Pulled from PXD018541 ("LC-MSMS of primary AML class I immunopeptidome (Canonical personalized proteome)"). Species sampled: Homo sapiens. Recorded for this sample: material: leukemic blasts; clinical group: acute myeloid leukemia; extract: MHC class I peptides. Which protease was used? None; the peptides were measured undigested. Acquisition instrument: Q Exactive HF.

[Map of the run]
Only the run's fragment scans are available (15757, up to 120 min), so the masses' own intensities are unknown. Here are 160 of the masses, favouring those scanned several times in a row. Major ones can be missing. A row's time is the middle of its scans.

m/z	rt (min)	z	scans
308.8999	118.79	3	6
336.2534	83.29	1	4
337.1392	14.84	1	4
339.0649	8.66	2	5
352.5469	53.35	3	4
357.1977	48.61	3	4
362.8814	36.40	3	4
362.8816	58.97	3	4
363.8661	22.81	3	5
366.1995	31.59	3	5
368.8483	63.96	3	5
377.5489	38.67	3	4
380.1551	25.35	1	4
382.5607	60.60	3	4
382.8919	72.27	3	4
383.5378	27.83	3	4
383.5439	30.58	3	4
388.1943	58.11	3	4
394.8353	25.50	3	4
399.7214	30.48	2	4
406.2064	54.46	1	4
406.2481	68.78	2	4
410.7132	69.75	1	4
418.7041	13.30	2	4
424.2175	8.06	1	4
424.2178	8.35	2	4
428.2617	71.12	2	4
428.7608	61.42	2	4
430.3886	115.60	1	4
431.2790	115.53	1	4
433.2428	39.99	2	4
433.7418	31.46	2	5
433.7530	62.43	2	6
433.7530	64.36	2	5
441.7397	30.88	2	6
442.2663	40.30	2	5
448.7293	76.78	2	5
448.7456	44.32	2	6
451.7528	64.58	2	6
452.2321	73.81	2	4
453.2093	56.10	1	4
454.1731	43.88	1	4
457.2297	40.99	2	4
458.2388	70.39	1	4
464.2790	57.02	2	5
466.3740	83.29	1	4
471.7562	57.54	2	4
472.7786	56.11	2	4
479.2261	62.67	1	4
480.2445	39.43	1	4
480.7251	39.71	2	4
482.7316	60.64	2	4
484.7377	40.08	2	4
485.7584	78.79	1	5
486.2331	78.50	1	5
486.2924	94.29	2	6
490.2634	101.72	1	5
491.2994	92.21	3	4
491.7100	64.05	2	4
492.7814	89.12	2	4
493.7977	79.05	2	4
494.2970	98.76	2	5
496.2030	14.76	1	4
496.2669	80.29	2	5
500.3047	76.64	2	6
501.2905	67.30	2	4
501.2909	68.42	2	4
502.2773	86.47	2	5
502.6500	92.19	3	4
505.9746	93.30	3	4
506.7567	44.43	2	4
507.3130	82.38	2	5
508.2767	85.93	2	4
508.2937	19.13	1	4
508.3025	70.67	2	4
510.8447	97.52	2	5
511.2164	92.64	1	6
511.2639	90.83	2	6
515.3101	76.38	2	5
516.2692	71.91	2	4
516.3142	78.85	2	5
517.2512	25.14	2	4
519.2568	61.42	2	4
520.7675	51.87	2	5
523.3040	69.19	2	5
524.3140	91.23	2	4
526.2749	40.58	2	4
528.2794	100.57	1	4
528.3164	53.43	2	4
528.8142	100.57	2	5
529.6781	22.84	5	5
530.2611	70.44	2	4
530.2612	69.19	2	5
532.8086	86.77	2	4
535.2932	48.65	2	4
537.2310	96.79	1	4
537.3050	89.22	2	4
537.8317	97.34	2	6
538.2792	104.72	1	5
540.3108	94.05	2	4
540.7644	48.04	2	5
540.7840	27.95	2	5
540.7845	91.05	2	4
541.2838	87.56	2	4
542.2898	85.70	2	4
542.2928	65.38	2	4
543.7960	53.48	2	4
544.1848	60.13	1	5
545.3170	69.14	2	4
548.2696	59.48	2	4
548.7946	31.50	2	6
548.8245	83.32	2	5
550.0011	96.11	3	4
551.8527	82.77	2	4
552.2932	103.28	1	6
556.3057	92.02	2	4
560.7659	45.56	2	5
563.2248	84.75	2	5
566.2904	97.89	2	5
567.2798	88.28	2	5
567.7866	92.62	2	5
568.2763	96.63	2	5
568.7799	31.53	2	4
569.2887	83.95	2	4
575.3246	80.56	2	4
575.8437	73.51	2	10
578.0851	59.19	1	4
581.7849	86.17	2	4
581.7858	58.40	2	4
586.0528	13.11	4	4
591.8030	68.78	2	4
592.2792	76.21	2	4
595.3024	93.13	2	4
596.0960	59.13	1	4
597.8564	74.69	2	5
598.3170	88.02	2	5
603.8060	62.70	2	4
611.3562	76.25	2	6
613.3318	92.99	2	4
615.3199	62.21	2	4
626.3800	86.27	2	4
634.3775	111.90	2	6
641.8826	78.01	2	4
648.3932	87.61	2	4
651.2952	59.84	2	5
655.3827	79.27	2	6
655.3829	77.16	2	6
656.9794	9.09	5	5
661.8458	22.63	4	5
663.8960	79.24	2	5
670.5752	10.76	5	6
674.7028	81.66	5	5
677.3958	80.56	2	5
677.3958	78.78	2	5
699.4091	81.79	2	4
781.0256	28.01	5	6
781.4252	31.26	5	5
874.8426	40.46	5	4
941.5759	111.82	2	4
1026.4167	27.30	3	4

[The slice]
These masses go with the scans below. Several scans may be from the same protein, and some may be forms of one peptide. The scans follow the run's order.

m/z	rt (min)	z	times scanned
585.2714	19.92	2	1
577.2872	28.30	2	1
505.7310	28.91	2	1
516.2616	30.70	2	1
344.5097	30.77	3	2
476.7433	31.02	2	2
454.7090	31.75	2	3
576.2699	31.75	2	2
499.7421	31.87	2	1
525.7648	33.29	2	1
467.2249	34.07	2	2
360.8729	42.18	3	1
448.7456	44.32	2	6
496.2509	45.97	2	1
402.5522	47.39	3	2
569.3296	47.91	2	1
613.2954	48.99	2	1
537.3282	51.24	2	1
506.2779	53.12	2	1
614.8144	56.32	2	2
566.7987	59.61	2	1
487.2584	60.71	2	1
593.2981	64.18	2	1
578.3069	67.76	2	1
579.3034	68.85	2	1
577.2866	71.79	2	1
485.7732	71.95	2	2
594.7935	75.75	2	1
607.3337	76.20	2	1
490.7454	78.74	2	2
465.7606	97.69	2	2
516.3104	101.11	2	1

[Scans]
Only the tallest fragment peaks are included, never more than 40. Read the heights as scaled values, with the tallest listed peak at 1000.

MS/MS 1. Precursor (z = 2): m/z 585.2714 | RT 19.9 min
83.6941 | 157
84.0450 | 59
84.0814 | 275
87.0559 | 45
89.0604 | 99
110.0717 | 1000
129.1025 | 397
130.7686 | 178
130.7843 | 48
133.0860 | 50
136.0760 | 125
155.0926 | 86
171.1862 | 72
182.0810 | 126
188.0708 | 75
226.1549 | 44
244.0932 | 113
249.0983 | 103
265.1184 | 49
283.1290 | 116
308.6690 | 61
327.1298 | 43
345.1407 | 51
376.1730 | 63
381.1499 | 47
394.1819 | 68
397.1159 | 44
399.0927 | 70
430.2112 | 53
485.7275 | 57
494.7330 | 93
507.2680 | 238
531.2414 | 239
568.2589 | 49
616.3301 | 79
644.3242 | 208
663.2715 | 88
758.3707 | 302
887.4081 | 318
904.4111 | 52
Peak assignments:
y1 +Y: 182.0810
y2 +T: 283.1290
y5 +HNE: 663.2715
y7 +QL: 904.4111
b3 +HQQ: 394.1819
b4 +L: 507.2680
b5 +H: 644.3242
b6 +N: 758.3707
b7 +E: 887.4081
b8²⁺ +T: 494.7330
y2-H2O: 265.1184
b2-NH3: 249.0983
b3-H2O: 376.1730
b8-H2O²⁺: 485.7275
a5: 616.3301
internal NE: 244.0932
internal NET-H2O: 327.1298
internal NET: 345.1407
internal HNE: 381.1499
imm. E-H2O: 84.0450
imm. N: 87.0559
imm. H: 110.0717
imm. Y: 136.0760
Interpretation: HQQLHNETY
Probability: 0.99
From: Zinc finger protein 770 (ZNF770, Q6IQ21)

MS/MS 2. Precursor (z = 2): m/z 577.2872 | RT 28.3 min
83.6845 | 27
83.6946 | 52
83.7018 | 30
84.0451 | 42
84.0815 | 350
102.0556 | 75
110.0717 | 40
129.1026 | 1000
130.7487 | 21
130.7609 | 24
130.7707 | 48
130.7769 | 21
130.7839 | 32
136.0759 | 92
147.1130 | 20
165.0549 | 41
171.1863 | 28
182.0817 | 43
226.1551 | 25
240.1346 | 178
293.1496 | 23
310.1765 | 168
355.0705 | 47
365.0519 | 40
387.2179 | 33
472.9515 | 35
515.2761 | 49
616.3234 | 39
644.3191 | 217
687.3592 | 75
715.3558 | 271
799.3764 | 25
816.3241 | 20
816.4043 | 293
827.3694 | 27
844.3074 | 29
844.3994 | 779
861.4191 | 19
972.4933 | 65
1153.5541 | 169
Peak assignments:
y1 +Y: 182.0817
y2 +K: 310.1765
b3 +RMV: 387.2179
b4 +Q: 515.2761
b5 +E: 644.3191
b6 +A: 715.3558
b7 +E: 844.3994
b8 +K: 972.4933
y2-NH3: 293.1496
b7-NH3: 827.3694
a5: 616.3234
a6: 687.3592
a7: 816.4043
imm. E-H2O: 84.0451
imm. K-NH3: 84.0815
imm. E: 102.0556
imm. Y: 136.0759
Interpretation: RMVQEAEKY
Probability: 0.99
From: Heat shock cognate 71 kDa protein (HSPA8, P11142) (or a close relative)

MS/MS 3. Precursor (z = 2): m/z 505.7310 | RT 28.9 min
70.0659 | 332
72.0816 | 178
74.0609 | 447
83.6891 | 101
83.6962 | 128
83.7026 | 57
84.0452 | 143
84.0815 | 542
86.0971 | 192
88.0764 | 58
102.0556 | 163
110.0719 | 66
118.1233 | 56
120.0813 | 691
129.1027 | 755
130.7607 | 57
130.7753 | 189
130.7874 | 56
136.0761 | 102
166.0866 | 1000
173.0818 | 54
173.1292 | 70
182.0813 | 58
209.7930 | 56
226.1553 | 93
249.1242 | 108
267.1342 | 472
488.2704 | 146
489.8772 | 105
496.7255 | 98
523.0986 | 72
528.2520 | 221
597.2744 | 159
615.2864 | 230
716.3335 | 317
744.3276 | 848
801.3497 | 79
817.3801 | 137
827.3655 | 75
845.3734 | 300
Peak assignments:
y1 +F: 166.0866
y2 +T: 267.1342
b5: 528.2520
b6 +S: 615.2864
b7 +E: 744.3276
b8 +T: 845.3734
y2-H2O: 249.1242
b6-H2O: 597.2744
b8-H2O: 827.3655
a7: 716.3335
a8: 817.3801
parent-H2O²⁺: 496.7255
imm. T: 74.0609
imm. E-H2O: 84.0452
imm. E: 102.0556
imm. F: 120.0813
Interpretation: RQGGESETF
Probability: 0.99
From: Mothers against decapentaplegic homolog 4 (SMAD4, Q13485)

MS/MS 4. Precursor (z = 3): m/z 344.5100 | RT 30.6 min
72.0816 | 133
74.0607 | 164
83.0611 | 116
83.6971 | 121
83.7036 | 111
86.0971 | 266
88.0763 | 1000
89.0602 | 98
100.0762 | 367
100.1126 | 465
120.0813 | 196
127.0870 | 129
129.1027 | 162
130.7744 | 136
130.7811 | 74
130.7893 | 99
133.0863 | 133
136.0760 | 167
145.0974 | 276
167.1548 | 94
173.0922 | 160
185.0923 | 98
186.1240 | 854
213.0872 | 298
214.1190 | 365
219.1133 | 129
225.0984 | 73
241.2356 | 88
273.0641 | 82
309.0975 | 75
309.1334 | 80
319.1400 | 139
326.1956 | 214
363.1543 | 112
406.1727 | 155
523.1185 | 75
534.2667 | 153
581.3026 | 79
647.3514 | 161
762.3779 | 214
Peak assignments:
y2 +HY: 319.1400
y3 +S: 406.1727
y4 +K: 534.2667
y5 +I: 647.3514
y6 +D: 762.3779
b2 +AT: 173.0922
a2: 145.0974
imm. T: 74.0607
imm. L/I: 86.0971
imm. Y: 136.0760
Interpretation: ATPDIKSHY
Probability: 0.99
From: Calcium and integrin-binding protein 1 (CIB1, Q99828)

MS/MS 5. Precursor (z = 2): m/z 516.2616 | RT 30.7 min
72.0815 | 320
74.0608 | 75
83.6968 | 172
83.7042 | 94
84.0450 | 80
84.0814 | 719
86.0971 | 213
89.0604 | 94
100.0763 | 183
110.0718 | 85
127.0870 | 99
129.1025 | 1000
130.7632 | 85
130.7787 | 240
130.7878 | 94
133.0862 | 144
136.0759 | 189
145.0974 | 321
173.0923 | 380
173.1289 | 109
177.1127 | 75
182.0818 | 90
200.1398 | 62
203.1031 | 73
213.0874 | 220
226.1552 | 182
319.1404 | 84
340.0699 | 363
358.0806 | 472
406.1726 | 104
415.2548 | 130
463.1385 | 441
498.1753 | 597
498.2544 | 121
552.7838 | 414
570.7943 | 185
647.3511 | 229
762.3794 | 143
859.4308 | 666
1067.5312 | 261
The same neutral mass as scan 4, at another charge and at about the same time. Shared peaks include scan 4's b2, y2, y3, y5 and y6.
Peak assignments:
y1 +Y: 182.0818
y2 +H: 319.1404
y3 +S: 406.1726
y5 +IK: 647.3511
y6 +D: 762.3794
y7 +P: 859.4308
b2 +AT: 173.0923
b5 +PDI: 498.2544
a2: 145.0974
imm. T: 74.0608
imm. K-NH3: 84.0814
imm. L/I: 86.0971
imm. H: 110.0718
imm. Y: 136.0759
Interpretation: ATPDIKSHY
Probability: 0.99
From: Calcium and integrin-binding protein 1 (CIB1, Q99828)

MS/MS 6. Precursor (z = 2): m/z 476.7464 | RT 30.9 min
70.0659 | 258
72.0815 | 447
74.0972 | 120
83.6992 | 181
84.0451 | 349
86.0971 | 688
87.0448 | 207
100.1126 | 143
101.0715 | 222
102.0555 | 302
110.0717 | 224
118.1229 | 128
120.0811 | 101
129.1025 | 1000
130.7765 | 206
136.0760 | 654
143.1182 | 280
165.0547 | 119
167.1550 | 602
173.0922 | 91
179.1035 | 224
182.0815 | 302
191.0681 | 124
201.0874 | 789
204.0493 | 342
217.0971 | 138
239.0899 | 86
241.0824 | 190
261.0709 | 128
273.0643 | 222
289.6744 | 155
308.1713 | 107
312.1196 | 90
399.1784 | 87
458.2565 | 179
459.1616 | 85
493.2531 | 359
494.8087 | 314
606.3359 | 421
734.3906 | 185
Peak assignments:
b3 +GLH: 308.1713
b5 +GQ: 493.2531
b6 +L: 606.3359
b7 +Q: 734.3906
y2-H2O: 201.0874
a2: 143.1182
imm. E-H2O: 84.0451
imm. L/I: 86.0971
imm. Q: 101.0715
imm. E: 102.0555
imm. H: 110.0717
Interpretation: GLHGQLQEA
Probability: 0.99
From: Ribosome-binding protein 1 (RRBP1, Q9P2E9)

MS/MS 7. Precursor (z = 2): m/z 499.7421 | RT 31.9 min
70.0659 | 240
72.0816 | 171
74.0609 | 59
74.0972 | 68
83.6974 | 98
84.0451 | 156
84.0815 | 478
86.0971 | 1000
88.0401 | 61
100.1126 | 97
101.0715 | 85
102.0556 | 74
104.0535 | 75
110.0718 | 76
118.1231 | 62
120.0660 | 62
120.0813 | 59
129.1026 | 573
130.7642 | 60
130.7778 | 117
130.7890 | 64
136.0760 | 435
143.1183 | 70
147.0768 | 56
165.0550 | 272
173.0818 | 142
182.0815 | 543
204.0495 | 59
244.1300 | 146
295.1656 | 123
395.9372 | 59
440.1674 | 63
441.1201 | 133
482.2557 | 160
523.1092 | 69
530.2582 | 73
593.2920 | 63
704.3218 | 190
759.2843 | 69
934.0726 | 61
Peak assignments:
y1 +Y: 182.0815
y2 +L: 295.1656
b7: 704.3218
a2: 147.0768
imm. T: 74.0609
imm. Q-NH3: 84.0451
imm. K-NH3: 84.0815
imm. L/I: 86.0971
imm. D: 88.0401
imm. Q: 101.0715
imm. Y: 136.0760
Interpretation: SSKDTGQLY
Probability: 0.55
From: Ran-binding protein 3 (RANBP3, Q9H6Z4), if the peptide is right

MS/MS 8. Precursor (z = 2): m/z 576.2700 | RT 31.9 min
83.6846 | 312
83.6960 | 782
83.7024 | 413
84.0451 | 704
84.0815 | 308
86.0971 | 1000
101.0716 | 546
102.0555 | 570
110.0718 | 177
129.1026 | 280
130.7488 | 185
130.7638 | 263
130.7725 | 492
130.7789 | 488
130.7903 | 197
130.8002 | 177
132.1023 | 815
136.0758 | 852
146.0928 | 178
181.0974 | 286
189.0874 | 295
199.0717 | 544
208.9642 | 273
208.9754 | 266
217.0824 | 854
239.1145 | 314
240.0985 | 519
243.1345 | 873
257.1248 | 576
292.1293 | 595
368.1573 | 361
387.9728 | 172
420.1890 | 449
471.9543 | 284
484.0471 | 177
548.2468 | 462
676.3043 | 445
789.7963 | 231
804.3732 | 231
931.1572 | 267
Peak assignments:
y1 +L: 132.1023
b2 +YQ: 292.1293
b3 +Q: 420.1890
b4 +Q: 548.2468
b5 +Q: 676.3043
y2-H2O: 243.1345
imm. E-H2O: 84.0451
imm. L/I: 86.0971
imm. Q: 101.0716
imm. E: 102.0555
imm. Y: 136.0758
Interpretation: YQQQQQSEL
Probability: 0.99
From: Myc proto-oncogene protein (MYC, P01106)

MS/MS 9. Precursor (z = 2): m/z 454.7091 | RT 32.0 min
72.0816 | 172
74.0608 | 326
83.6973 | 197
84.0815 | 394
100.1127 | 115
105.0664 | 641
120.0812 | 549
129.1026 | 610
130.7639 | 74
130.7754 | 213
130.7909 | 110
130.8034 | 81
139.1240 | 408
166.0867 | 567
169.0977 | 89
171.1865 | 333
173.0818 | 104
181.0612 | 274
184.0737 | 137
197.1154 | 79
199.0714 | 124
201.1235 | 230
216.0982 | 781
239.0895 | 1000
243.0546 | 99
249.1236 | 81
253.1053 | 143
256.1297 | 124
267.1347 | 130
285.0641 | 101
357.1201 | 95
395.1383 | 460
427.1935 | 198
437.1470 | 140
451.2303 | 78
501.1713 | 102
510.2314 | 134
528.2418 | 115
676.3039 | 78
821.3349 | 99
Peak assignments:
y1 +F: 166.0867
y2 +T: 267.1347
b2 +SQ: 216.0982
b6: 528.2418
y2-H2O: 249.1236
y7-NH3: 676.3039
b2-NH3: 199.0714
b6-H2O: 510.2314
internal PAS: 256.1297
internal PASGN: 427.1935
imm. T: 74.0608
imm. F: 120.0812
Interpretation: SQPASGNTF
Probability: 0.99
From: Ubiquitin-associated protein 2-like (UBAP2L, Q14157)

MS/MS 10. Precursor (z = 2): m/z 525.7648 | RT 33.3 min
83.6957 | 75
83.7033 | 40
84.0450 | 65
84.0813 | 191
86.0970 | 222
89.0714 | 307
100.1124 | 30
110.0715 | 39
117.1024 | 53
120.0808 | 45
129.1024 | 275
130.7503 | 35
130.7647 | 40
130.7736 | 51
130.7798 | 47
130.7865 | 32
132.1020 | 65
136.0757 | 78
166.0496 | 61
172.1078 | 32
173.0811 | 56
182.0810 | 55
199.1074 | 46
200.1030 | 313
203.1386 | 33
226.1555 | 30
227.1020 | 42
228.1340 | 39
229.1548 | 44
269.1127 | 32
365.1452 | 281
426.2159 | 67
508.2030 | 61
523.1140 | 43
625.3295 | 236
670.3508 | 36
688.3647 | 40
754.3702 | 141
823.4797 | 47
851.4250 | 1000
Peak assignments:
y1 +Y: 182.0810
y2 +S: 269.1127
y5 +TRV: 625.3295
y6 +E: 754.3702
y7 +P: 851.4250
y7²⁺: 426.2159
b2 +AQ: 200.1030
a2: 172.1078
internal PE-CO: 199.1074
internal PE: 227.1020
internal PETRVS: 670.3508
imm. E-H2O: 84.0450
imm. Y: 136.0757
Interpretation: AQPETRVSY
Probability: 0.99
From: Protein phosphatase 1 regulatory subunit 15B (PPP1R15B, Q5SWA1)

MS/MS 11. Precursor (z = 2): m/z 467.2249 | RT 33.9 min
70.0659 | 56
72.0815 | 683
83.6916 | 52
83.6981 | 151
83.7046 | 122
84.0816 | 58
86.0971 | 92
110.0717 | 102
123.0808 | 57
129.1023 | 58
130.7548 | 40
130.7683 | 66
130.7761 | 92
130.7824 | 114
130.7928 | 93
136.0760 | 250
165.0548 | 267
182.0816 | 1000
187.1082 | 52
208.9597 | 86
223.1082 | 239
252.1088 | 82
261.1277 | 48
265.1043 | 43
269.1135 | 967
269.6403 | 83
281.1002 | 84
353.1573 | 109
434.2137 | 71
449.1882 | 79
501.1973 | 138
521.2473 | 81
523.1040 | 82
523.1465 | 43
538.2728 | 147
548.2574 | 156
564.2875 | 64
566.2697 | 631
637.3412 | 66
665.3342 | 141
Peak assignments:
y1 +Y: 182.0816
y2 +S: 269.1135
b3 +GGH: 252.1088
b4 +T: 353.1573
b6 +NV: 566.2697
b7 +V: 665.3342
b5-H2O: 449.1882
b6-H2O: 548.2574
a6: 538.2728
a7: 637.3412
internal VS: 187.1082
imm. V: 72.0815
imm. H: 110.0717
imm. Y: 136.0760
Interpretation: GGHTNVVSY
Probability: 0.99
From: Ankyrin repeat and KH domain-containing protein 1 (ANKHD1, Q8IWZ3)

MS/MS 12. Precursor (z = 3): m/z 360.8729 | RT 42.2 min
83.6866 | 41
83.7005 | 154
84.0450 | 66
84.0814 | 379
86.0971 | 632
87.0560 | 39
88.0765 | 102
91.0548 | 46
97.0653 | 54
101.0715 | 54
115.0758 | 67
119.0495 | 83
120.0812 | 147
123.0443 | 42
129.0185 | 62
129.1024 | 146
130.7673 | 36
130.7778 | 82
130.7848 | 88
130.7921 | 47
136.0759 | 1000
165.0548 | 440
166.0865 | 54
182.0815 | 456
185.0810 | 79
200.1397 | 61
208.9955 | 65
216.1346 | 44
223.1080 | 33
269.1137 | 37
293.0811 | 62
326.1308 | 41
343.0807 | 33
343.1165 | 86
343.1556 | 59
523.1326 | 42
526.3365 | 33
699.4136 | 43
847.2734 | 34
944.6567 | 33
Peak assignments:
y1 +Y: 182.0815
y2 +S: 269.1137
b2 +KS: 216.1346
b6: 699.4136
imm. Q-NH3: 84.0450
imm. K-NH3: 84.0814
imm. L/I: 86.0971
imm. N: 87.0560
imm. Q: 101.0715
imm. Y: 136.0759
Interpretation: KSKLQNLSY
Probability: 0.99
From: Engulfment and cell motility protein 1 (ELMO1, Q92556)

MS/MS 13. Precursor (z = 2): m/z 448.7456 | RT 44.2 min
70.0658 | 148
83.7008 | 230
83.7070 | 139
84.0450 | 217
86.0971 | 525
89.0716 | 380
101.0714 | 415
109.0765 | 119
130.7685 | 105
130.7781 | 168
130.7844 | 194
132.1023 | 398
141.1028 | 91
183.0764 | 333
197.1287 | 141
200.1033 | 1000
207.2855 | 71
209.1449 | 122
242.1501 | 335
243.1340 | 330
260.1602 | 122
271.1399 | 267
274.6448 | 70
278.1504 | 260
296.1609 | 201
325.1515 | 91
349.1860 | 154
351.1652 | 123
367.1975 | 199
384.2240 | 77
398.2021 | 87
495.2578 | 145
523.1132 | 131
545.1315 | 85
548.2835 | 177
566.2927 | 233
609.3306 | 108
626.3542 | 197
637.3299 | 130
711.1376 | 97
Peak assignments:
y1 +L: 132.1023
y2 +Q: 260.1602
y6: 626.3542
b2 +AQ: 200.1033
b3 +A: 271.1399
b6 +PPT: 566.2927
b7 +A: 637.3299
y2-H2O: 242.1501
y2-NH3: 243.1340
b2-NH3: 183.0764
b4-NH3: 351.1652
b6-H2O: 548.2835
a7: 609.3306
internal PPT-H2O: 278.1504
internal PPT: 296.1609
internal APPT: 367.1975
internal PTAQ: 398.2021
internal PPTAQ: 495.2578
imm. P: 70.0658
imm. Q-NH3: 84.0450
imm. L/I: 86.0971
imm. Q: 101.0714
Interpretation: AQAPPTAQL
Probability: 0.99
From: Transcriptional activator Myb (MYB, P10242)

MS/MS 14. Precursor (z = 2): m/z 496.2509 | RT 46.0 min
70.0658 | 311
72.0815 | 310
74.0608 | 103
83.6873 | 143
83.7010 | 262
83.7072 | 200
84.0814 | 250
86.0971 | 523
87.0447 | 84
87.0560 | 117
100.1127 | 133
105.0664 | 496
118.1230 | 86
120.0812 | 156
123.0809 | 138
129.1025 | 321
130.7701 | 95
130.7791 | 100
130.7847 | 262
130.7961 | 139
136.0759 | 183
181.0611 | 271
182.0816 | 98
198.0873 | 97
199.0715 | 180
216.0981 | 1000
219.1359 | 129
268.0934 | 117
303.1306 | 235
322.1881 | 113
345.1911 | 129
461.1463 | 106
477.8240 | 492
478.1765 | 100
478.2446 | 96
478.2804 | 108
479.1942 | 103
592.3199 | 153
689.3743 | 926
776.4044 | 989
Peak assignments:
y2 +RF: 322.1881
y4 +GV: 478.2804
y5 +N: 592.3199
y6 +P: 689.3743
y6²⁺: 345.1911
y7 +S: 776.4044
b2 +SQ: 216.0981
b3 +S: 303.1306
b2-H2O: 198.0873
b2-NH3: 199.0715
imm. P: 70.0658
imm. V: 72.0815
imm. N: 87.0560
imm. F: 120.0812
Interpretation: SQSPNGVRF
Probability: 0.99
From: Ribosomal RNA processing protein 1 homolog B (RRP1B, Q14684)

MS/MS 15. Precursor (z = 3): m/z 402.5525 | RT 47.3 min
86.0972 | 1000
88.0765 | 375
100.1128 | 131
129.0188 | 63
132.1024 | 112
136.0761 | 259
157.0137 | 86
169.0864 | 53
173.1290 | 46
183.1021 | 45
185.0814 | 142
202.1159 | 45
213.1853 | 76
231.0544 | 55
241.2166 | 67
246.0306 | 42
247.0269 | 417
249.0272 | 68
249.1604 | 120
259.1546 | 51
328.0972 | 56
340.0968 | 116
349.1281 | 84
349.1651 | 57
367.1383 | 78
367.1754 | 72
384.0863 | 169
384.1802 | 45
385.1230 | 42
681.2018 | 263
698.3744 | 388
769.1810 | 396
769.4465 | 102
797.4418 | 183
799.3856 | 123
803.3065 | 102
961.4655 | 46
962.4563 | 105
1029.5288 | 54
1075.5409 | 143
Peak assignments:
y1 +L: 132.1024
b5: 698.3744
b6 +V: 797.4418
y8-NH3: 1075.5409
a2: 249.1604
a6: 769.4465
imm. L/I: 86.0972
imm. Y: 136.0761
Interpretation: IYQRHVYNL
Probability: 0.90
From: Transmembrane protein 209 (TMEM209, Q96SK2)

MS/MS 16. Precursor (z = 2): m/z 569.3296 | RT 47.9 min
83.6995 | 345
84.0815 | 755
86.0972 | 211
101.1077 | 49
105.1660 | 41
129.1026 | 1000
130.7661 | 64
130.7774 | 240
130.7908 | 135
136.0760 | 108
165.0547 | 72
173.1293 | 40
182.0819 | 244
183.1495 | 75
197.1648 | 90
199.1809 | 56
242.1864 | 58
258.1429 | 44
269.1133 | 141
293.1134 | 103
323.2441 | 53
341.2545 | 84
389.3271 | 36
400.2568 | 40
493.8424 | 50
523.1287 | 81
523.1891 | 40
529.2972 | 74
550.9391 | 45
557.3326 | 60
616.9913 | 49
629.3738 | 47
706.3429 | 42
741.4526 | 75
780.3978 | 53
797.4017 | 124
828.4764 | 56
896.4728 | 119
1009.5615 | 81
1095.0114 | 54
Peak assignments:
y1 +Y: 182.0819
y2 +S: 269.1133
y7: 797.4017
y8 +V: 896.4728
y9 +L: 1009.5615
b2 +KL: 242.1864
b3 +V: 341.2545
b5 +SE: 557.3326
b3-H2O: 323.2441
a1: 101.1077
internal KLAS: 400.2568
imm. K-NH3: 84.0815
imm. L/I: 86.0972
imm. Y: 136.0760
Interpretation: KLVSEKLASY
Probability: 0.99
From: Myc proto-oncogene protein (MYC, P01106)

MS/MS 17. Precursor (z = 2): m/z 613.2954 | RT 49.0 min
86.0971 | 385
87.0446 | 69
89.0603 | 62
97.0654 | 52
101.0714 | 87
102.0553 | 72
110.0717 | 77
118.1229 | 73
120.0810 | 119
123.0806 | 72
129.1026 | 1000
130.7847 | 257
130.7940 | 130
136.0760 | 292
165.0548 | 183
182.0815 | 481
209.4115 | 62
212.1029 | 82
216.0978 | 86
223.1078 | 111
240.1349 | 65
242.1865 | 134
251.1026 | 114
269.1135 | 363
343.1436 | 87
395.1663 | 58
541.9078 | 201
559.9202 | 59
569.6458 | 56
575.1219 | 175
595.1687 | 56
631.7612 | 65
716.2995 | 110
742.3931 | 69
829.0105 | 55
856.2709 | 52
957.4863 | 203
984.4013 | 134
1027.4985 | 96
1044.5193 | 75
Peak assignments:
y1 +Y: 182.0815
y2 +S: 269.1135
b2 +KL: 242.1865
b7: 742.3931
b9 +SQ: 957.4863
b10 +S: 1044.5193
y2-H2O: 251.1026
b10-NH3: 1027.4985
internal PNM: 343.1436
imm. L/I: 86.0971
imm. Q: 101.0714
imm. Y: 136.0760
Interpretation: KLPNMGTSQSY
Probability: 0.90
From: BBSome complex assembly protein BBS10 (BBS10, Q8TAM1)

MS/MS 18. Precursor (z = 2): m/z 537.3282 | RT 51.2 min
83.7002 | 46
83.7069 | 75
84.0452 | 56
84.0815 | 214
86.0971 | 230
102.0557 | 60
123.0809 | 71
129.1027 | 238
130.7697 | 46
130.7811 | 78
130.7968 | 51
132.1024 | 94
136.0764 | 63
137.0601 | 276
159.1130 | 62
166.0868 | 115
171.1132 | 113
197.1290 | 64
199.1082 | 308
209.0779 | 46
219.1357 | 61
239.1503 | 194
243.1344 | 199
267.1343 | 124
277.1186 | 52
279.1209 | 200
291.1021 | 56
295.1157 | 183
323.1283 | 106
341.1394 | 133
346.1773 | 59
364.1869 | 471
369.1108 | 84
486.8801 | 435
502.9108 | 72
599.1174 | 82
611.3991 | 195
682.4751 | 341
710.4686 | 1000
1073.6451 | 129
Peak assignments:
y1 +F: 166.0868
y2 +T: 267.1343
y3 +P: 364.1869
b5: 611.3991
b6 +V: 710.4686
y3-H2O: 346.1773
a6: 682.4751
parent: 1073.6451
imm. Q-NH3: 84.0452
imm. K-NH3: 84.0815
Interpretation: VQRKVVPTF
Probability: 0.99
From: HAUS augmin-like complex subunit 5 (HAUS5, O94927)

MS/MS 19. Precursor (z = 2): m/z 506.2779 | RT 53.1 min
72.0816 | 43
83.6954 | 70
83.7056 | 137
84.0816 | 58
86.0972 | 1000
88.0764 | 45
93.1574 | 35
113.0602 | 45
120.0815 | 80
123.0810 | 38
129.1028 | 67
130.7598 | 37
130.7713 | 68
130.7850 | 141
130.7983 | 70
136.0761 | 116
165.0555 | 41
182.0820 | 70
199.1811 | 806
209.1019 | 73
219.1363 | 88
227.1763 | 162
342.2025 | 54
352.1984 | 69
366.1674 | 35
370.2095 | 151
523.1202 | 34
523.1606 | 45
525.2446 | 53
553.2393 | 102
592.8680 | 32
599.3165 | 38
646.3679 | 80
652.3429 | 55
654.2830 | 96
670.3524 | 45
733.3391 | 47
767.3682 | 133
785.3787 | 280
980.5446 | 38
Peak assignments:
y3 +HTL: 370.2095
y5 +TQ: 599.3165
y6 +A: 670.3524
y7 +D: 785.3787
b2 +LL: 227.1763
b3 +D: 342.2025
y3-H2O: 352.1984
y6-H2O: 652.3429
y7-H2O: 767.3682
a2: 199.1811
imm. L/I: 86.0972
Interpretation: LLDATQHTL
Probability: 0.99
From: Arf-GAP with coiled-coil, ANK repeat and PH domain-containing protein 1 (ACAP1, Q15027)

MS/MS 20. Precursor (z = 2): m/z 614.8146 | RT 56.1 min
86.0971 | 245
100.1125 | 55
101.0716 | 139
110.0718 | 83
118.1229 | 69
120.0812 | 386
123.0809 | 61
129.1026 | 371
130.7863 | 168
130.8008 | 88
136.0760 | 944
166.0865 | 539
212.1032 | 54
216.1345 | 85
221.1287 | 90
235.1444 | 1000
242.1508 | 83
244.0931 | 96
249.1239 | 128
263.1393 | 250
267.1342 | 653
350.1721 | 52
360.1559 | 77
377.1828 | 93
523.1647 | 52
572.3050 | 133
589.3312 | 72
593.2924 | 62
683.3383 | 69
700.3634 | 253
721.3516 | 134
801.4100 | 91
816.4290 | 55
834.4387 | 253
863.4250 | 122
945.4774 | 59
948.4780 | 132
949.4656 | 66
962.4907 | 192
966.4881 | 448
Peak assignments:
y1 +F: 166.0865
y2 +T: 267.1342
y8: 966.4881
b2 +VY: 263.1393
b3 +S: 350.1721
b5 +KD: 593.2924
b6 +Q: 721.3516
b7 +L: 834.4387
b8 +Q: 962.4907
y2-H2O: 249.1239
y3-H2O: 377.1828
y8-H2O: 948.4780
y8-NH3: 949.4656
b7-H2O: 816.4290
b8-NH3: 945.4774
a2: 235.1444
internal SK: 216.1345
internal QL: 242.1508
internal DQ: 244.0931
imm. L/I: 86.0971
imm. Q: 101.0716
imm. F: 120.0812
imm. Y: 136.0760
Interpretation: VYSKDQLQTF
Probability: 0.99
From: Beta-centractin (ACTR1B, P42025) (or a close relative)

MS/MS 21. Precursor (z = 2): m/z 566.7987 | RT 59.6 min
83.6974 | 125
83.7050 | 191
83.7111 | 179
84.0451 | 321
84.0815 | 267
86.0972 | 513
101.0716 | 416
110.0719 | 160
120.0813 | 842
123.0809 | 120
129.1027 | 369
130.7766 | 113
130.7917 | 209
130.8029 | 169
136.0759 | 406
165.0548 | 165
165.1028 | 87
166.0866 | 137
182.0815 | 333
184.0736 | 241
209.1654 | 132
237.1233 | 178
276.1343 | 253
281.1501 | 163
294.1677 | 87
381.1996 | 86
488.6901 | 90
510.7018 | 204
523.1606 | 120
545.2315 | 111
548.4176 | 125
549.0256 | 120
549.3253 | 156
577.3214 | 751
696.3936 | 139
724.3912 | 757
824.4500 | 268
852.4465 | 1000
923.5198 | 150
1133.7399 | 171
Peak assignments:
y1 +Y: 182.0815
y2 +V: 281.1501
b2 +RH: 294.1677
b3 +S: 381.1996
b5 +PV: 577.3214
b6 +F: 724.3912
b7 +Q: 852.4465
a5: 549.3253
a6: 696.3936
a7: 824.4500
internal FQ: 276.1343
imm. Q-NH3: 84.0451
imm. Q: 101.0716
imm. H: 110.0719
imm. F: 120.0813
imm. Y: 136.0759
Interpretation: RHSPVFQVY
Probability: 0.99
From: Erythroid transcription factor (GATA1, P15976)

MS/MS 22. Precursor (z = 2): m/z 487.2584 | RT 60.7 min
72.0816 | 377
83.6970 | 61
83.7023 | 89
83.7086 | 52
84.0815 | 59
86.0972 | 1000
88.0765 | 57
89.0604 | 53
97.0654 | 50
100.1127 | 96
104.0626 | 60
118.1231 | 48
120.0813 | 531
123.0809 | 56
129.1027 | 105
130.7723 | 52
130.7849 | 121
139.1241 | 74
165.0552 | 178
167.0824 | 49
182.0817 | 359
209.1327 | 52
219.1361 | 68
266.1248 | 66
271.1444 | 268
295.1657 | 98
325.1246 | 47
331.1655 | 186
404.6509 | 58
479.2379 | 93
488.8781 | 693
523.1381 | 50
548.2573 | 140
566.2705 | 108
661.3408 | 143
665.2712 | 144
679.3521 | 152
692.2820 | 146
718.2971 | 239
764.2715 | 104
Peak assignments:
y1 +Y: 182.0817
y2 +L: 295.1657
b2 +HQ: 266.1248
b4 +NV: 479.2379
b5 +S: 566.2705
b6 +I: 679.3521
b5-H2O: 548.2573
b6-H2O: 661.3408
imm. V: 72.0816
imm. L/I: 86.0972
Interpretation: HQNVSILY
Probability: 0.99
From: Adenylate cyclase type 7 (ADCY7, P51828)

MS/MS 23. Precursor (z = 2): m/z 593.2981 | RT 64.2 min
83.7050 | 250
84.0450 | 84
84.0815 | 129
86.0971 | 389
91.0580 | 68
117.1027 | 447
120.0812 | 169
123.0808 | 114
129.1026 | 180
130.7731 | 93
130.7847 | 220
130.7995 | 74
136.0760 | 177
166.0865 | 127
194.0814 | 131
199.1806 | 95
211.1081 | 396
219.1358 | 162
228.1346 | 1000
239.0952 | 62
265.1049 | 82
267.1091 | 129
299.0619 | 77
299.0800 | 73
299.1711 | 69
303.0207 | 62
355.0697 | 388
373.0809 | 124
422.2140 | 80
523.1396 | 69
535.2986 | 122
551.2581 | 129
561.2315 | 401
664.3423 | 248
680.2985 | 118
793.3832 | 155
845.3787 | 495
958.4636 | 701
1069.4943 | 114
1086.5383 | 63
Peak assignments:
y1 +F: 166.0865
y4 +HEE: 561.2315
y7 +GQV: 845.3787
y8 +I: 958.4636
b2 +VQ: 228.1346
y9-NH3: 1069.4943
b2-NH3: 211.1081
internal HE: 267.1091
internal QIG: 299.1711
internal GQVH: 422.2140
imm. E-H2O: 84.0450
imm. L/I: 86.0971
imm. F: 120.0812
Interpretation: VQIGQVHEEF
Probability: 0.99
From: F-BAR domain only protein 1 (FCHO1, O14526)

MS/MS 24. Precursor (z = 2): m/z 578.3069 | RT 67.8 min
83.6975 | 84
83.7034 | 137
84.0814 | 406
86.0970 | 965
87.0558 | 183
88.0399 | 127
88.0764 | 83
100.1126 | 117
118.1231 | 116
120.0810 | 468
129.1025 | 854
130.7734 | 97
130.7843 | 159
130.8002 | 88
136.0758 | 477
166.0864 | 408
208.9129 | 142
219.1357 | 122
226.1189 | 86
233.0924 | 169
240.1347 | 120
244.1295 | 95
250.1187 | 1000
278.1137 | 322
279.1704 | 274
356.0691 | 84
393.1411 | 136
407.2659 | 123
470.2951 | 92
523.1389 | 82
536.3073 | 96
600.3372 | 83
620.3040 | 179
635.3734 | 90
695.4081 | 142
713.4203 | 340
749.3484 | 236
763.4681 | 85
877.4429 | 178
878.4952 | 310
Peak assignments:
y1 +F: 166.0864
y2 +L: 279.1704
y3 +K: 407.2659
y4 +E: 536.3073
y5 +V: 635.3734
y6 +K: 763.4681
y7 +D: 878.4952
b2 +NY: 278.1137
b3 +D: 393.1411
b5 +KV: 620.3040
b6 +E: 749.3484
b7 +K: 877.4429
a1: 87.0558
a2: 250.1187
internal DK: 244.1295
internal VEKL: 470.2951
imm. K-NH3: 84.0814
imm. L/I: 86.0970
imm. D: 88.0399
imm. F: 120.0810
imm. Y: 136.0758
Interpretation: NYDKVEKLF
Probability: 0.99
From: Cleavage stimulation factor subunit 3 (CSTF3, Q12996)

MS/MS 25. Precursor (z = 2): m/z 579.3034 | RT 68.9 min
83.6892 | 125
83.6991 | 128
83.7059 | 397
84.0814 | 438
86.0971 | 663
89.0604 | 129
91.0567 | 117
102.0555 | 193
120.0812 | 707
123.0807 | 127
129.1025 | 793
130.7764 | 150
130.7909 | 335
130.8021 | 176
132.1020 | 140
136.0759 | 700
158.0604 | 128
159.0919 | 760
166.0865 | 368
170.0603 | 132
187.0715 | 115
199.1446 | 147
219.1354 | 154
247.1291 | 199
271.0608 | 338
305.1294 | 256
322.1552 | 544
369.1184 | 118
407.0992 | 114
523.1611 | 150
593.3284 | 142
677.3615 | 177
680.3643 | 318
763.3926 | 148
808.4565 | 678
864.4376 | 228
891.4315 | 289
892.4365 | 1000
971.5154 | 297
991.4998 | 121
Peak assignments:
y1 +L: 132.1020
y2 +D: 247.1291
y5 +KFA: 593.3284
y6 +S: 680.3643
y7 +K: 808.4565
y8 +Y: 971.5154
a2: 322.1552
internal AD: 187.0715
imm. K-NH3: 84.0814
imm. L/I: 86.0971
imm. F: 120.0812
imm. Y: 136.0759
imm. W: 159.0919
Interpretation: WYKSKFADL
Probability: 0.99
From: Vimentin (VIM, P08670)

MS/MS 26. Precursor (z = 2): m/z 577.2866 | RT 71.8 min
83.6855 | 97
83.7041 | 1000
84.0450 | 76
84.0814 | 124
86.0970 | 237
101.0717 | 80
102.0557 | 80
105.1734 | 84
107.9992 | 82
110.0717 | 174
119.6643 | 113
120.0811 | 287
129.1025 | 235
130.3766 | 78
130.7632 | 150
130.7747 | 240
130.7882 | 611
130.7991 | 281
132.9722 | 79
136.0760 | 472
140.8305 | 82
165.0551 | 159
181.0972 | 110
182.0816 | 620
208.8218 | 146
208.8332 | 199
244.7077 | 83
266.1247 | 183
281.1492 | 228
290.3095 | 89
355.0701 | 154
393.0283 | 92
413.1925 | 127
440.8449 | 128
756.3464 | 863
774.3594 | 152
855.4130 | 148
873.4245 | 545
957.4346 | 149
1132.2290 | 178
Peak assignments:
y1 +Y: 182.0816
y2 +V: 281.1492
b2 +HQ: 266.1247
b3 +F: 413.1925
b6 +YPT: 774.3594
b7 +V: 873.4245
b6-H2O: 756.3464
b7-H2O: 855.4130
imm. Q-NH3: 84.0450
imm. Q: 101.0717
imm. H: 110.0717
imm. F: 120.0811
imm. Y: 136.0760
Interpretation: HQFYPTVVY
Probability: 0.99
From: E3 ubiquitin-protein ligase synoviolin (SYVN1, Q86TM6)

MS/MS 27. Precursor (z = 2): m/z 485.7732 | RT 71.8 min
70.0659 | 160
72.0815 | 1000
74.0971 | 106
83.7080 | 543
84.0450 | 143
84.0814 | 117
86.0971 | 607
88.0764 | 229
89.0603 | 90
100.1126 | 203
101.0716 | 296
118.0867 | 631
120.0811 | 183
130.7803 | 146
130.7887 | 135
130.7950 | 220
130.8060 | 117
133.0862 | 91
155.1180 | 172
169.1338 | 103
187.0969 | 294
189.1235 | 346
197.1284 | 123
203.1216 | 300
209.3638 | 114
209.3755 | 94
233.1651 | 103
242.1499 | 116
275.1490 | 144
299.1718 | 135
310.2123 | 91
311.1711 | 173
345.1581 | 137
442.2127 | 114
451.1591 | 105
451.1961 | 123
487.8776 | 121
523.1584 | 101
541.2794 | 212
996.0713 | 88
Peak assignments:
y1 +V: 118.0867
y2 +A: 189.1235
b3 +VMN: 345.1581
b4 +P: 442.2127
b5 +V: 541.2794
y3-H2O: 299.1718
a2: 203.1216
internal PV-CO: 169.1338
internal PV: 197.1284
internal IQ: 242.1499
internal PVI: 310.2123
internal NPV: 311.1711
imm. P: 70.0659
imm. V: 72.0815
imm. Q-NH3: 84.0450
imm. L/I: 86.0971
imm. Q: 101.0716
Interpretation: VMNPVIQAV
Probability: 0.99
From: MAX gene-associated protein (MGA, Q8IWI9)

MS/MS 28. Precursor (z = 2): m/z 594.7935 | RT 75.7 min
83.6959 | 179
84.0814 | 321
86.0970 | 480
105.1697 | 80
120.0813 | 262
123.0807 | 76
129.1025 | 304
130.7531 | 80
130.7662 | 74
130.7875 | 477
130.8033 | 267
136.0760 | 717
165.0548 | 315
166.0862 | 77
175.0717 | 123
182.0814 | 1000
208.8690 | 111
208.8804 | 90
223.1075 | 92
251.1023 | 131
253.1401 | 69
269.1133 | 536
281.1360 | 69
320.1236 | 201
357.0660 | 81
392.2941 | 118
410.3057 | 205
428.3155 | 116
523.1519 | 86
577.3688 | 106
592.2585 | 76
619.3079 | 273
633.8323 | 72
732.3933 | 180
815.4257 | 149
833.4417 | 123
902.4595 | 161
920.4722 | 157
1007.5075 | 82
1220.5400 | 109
Peak assignments:
y1 +Y: 182.0814
y2 +S: 269.1133
b5: 619.3079
b6 +L: 732.3933
b7 +T: 833.4417
b8 +S: 920.4722
b9 +S: 1007.5075
y2-H2O: 251.1023
b7-H2O: 815.4257
b8-H2O: 902.4595
internal SS: 175.0717
imm. K-NH3: 84.0814
imm. L/I: 86.0970
imm. F: 120.0813
imm. Y: 136.0760
Interpretation: KLFDDLTSSY
Probability: 0.99
From: Serine/threonine-protein phosphatase 2A 56 kDa regulatory subunit alpha isoform (PPP2R5A, Q15172)

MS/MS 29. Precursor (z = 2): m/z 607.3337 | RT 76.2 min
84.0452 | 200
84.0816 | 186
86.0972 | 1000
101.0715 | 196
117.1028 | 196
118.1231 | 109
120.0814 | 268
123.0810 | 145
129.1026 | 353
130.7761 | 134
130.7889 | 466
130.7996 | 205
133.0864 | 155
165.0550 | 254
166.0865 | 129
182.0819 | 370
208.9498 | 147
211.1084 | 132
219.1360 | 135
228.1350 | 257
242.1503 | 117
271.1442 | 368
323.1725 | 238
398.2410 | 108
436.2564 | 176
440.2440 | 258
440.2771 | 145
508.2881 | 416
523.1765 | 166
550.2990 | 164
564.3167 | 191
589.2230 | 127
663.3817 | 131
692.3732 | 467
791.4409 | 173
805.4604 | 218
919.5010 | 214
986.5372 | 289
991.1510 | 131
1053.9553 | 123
Peak assignments:
y1 +Y: 182.0819
y8: 986.5372
b2 +VQ: 228.1350
b5 +PPQ: 550.2990
b6 +L: 663.3817
b7 +Q: 791.4409
b8 +Q: 919.5010
b2-NH3: 211.1084
internal QPP: 323.1725
internal PPQL: 436.2564
internal PPQLQ: 564.3167
internal PPQLQQ: 692.3732
imm. Q-NH3: 84.0452
imm. L/I: 86.0972
imm. Q: 101.0715
Interpretation: VQPPQLQQLY
Probability: 0.99
From: Transcription factor PU.1 (SPI1, P17947)

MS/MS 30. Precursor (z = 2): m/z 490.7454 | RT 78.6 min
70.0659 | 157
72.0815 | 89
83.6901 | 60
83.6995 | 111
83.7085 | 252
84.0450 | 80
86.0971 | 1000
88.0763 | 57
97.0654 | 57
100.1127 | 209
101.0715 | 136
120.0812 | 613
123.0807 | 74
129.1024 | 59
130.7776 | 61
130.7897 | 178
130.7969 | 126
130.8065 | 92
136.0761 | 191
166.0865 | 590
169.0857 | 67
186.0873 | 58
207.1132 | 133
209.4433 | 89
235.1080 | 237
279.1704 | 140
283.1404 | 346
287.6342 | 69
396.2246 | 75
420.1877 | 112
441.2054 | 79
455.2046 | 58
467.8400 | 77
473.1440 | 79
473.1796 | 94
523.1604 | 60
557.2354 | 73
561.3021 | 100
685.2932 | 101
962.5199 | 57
Peak assignments:
y1 +F: 166.0865
y2 +L: 279.1704
y5 +PGQ: 561.3021
b2 +YA: 235.1080
b4 +AN: 420.1877
b6-NH3: 557.2354
b7-NH3: 685.2932
a2: 207.1132
internal AN: 186.0873
internal ANP: 283.1404
internal PGQL: 396.2246
imm. P: 70.0659
imm. Q-NH3: 84.0450
imm. L/I: 86.0971
imm. Q: 101.0715
imm. F: 120.0812
imm. Y: 136.0761
Interpretation: YAANPGQLF
Probability: 0.99
From: Tudor-interacting repair regulator protein (NUDT16L1, Q9BRJ7)

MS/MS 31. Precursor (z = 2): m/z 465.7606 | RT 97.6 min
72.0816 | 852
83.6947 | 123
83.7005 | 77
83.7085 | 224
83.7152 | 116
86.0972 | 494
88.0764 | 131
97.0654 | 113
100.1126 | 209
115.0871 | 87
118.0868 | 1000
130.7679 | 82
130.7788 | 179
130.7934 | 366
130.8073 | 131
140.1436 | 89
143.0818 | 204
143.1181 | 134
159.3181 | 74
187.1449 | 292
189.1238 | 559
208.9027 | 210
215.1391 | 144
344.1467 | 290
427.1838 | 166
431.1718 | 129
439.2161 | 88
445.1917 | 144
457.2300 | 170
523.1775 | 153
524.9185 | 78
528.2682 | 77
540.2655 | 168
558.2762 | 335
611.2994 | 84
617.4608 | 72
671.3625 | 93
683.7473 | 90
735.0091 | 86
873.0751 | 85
Peak assignments:
y1 +V: 118.0868
y2 +A: 189.1238
b2 +TL: 215.1391
b4 +DD: 445.1917
b5 +L: 558.2762
b6 +I: 671.3625
b4-H2O: 427.1838
b5-H2O: 540.2655
a2: 187.1449
internal AA-CO: 115.0871
internal AA: 143.0818
internal LDD: 344.1467
internal LDDL: 457.2300
imm. V: 72.0816
imm. L/I: 86.0972
Interpretation: TLDDLIAAV
Probability: 0.99
From: Ankyrin repeat and KH domain-containing protein 1 (ANKHD1, Q8IWZ3)

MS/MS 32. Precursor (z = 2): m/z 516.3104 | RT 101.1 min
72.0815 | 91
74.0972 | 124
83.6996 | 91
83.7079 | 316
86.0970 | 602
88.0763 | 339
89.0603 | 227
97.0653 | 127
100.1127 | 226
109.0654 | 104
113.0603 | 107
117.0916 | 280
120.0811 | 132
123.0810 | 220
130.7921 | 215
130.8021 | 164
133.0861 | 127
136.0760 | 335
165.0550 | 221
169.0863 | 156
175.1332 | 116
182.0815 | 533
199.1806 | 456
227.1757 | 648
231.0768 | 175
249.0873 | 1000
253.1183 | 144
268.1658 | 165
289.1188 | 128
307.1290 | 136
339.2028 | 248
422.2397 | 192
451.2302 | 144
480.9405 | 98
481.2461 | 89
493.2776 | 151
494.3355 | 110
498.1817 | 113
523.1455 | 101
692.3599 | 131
Peak assignments:
y1 +Y: 182.0815
y2 +A: 253.1183
y7: 692.3599
b2 +LL: 227.1757
b5 +IPG: 494.3355
a2: 199.1806
internal IPG: 268.1658
internal PGLA: 339.2028
imm. L/I: 86.0970
imm. Y: 136.0760
Interpretation: LLIPGLATAY
Probability: 0.99
From: NADH dehydrogenase [ubiquinone] 1 alpha subcomplex subunit 1 (NDUFA1, O15239)

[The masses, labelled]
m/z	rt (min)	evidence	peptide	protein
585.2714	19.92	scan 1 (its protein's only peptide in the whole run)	HQQLHNETY	ZNF770 (rests on one peptide)
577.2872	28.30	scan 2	RMVQEAEKY	HSPA8 (or a close relative)
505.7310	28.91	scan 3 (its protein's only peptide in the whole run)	RQGGESETF	SMAD4 (rests on one peptide)
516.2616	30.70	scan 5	ATPDIKSHY	CIB1
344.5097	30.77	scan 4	ATPDIKSHY	CIB1
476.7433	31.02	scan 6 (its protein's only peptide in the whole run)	GLHGQLQEA	RRBP1 (rests on one peptide)
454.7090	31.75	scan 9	SQPASGNTF	UBAP2L
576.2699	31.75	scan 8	YQQQQQSEL	MYC
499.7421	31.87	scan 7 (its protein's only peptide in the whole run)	SSKDTGQLY (uncertain)	RANBP3, if the peptide is right (rests on one peptide)
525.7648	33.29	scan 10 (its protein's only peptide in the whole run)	AQPETRVSY	PPP1R15B (rests on one peptide)
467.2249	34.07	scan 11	GGHTNVVSY	ANKHD1
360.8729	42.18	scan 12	KSKLQNLSY	ELMO1
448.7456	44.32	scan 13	AQAPPTAQL	MYB
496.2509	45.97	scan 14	SQSPNGVRF	RRP1B
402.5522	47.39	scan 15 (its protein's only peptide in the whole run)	IYQRHVYNL	TMEM209 (rests on one peptide)
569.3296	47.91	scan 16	KLVSEKLASY	MYC
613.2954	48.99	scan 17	KLPNMGTSQSY	BBS10
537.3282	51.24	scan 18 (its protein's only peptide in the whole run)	VQRKVVPTF	HAUS5 (rests on one peptide)
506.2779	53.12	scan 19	LLDATQHTL	ACAP1
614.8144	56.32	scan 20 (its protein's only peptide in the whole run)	VYSKDQLQTF	ACTR1B (or a close relative) (rests on one peptide)
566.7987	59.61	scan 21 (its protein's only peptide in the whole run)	RHSPVFQVY	GATA1 (rests on one peptide)
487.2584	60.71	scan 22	HQNVSILY	ADCY7
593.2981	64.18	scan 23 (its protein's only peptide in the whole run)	VQIGQVHEEF	FCHO1 (rests on one peptide)
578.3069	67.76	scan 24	NYDKVEKLF	CSTF3
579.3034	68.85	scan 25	WYKSKFADL	VIM
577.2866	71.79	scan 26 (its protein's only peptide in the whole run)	HQFYPTVVY	SYVN1 (rests on one peptide)
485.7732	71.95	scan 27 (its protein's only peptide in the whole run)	VMNPVIQAV	MGA (rests on one peptide)
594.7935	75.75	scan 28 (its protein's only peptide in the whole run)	KLFDDLTSSY	PPP2R5A (rests on one peptide)
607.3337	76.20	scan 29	VQPPQLQQLY	SPI1
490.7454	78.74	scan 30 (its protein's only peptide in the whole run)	YAANPGQLF	NUDT16L1 (rests on one peptide)
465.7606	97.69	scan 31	TLDDLIAAV	ANKHD1
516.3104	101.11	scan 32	LLIPGLATAY	NDUFA1

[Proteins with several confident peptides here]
- Scans 8 and 16: 2 peptides of Myc proto-oncogene protein (MYC, P01106). These scans cover residues 47-55 and 158-167 of its 454 residues.
- Scans 11 and 31: 2 peptides of Ankyrin repeat and KH domain-containing protein 1 (ANKHD1, Q8IWZ3). These scans cover residues 678-686 and 995-1003 of its 2542 residues.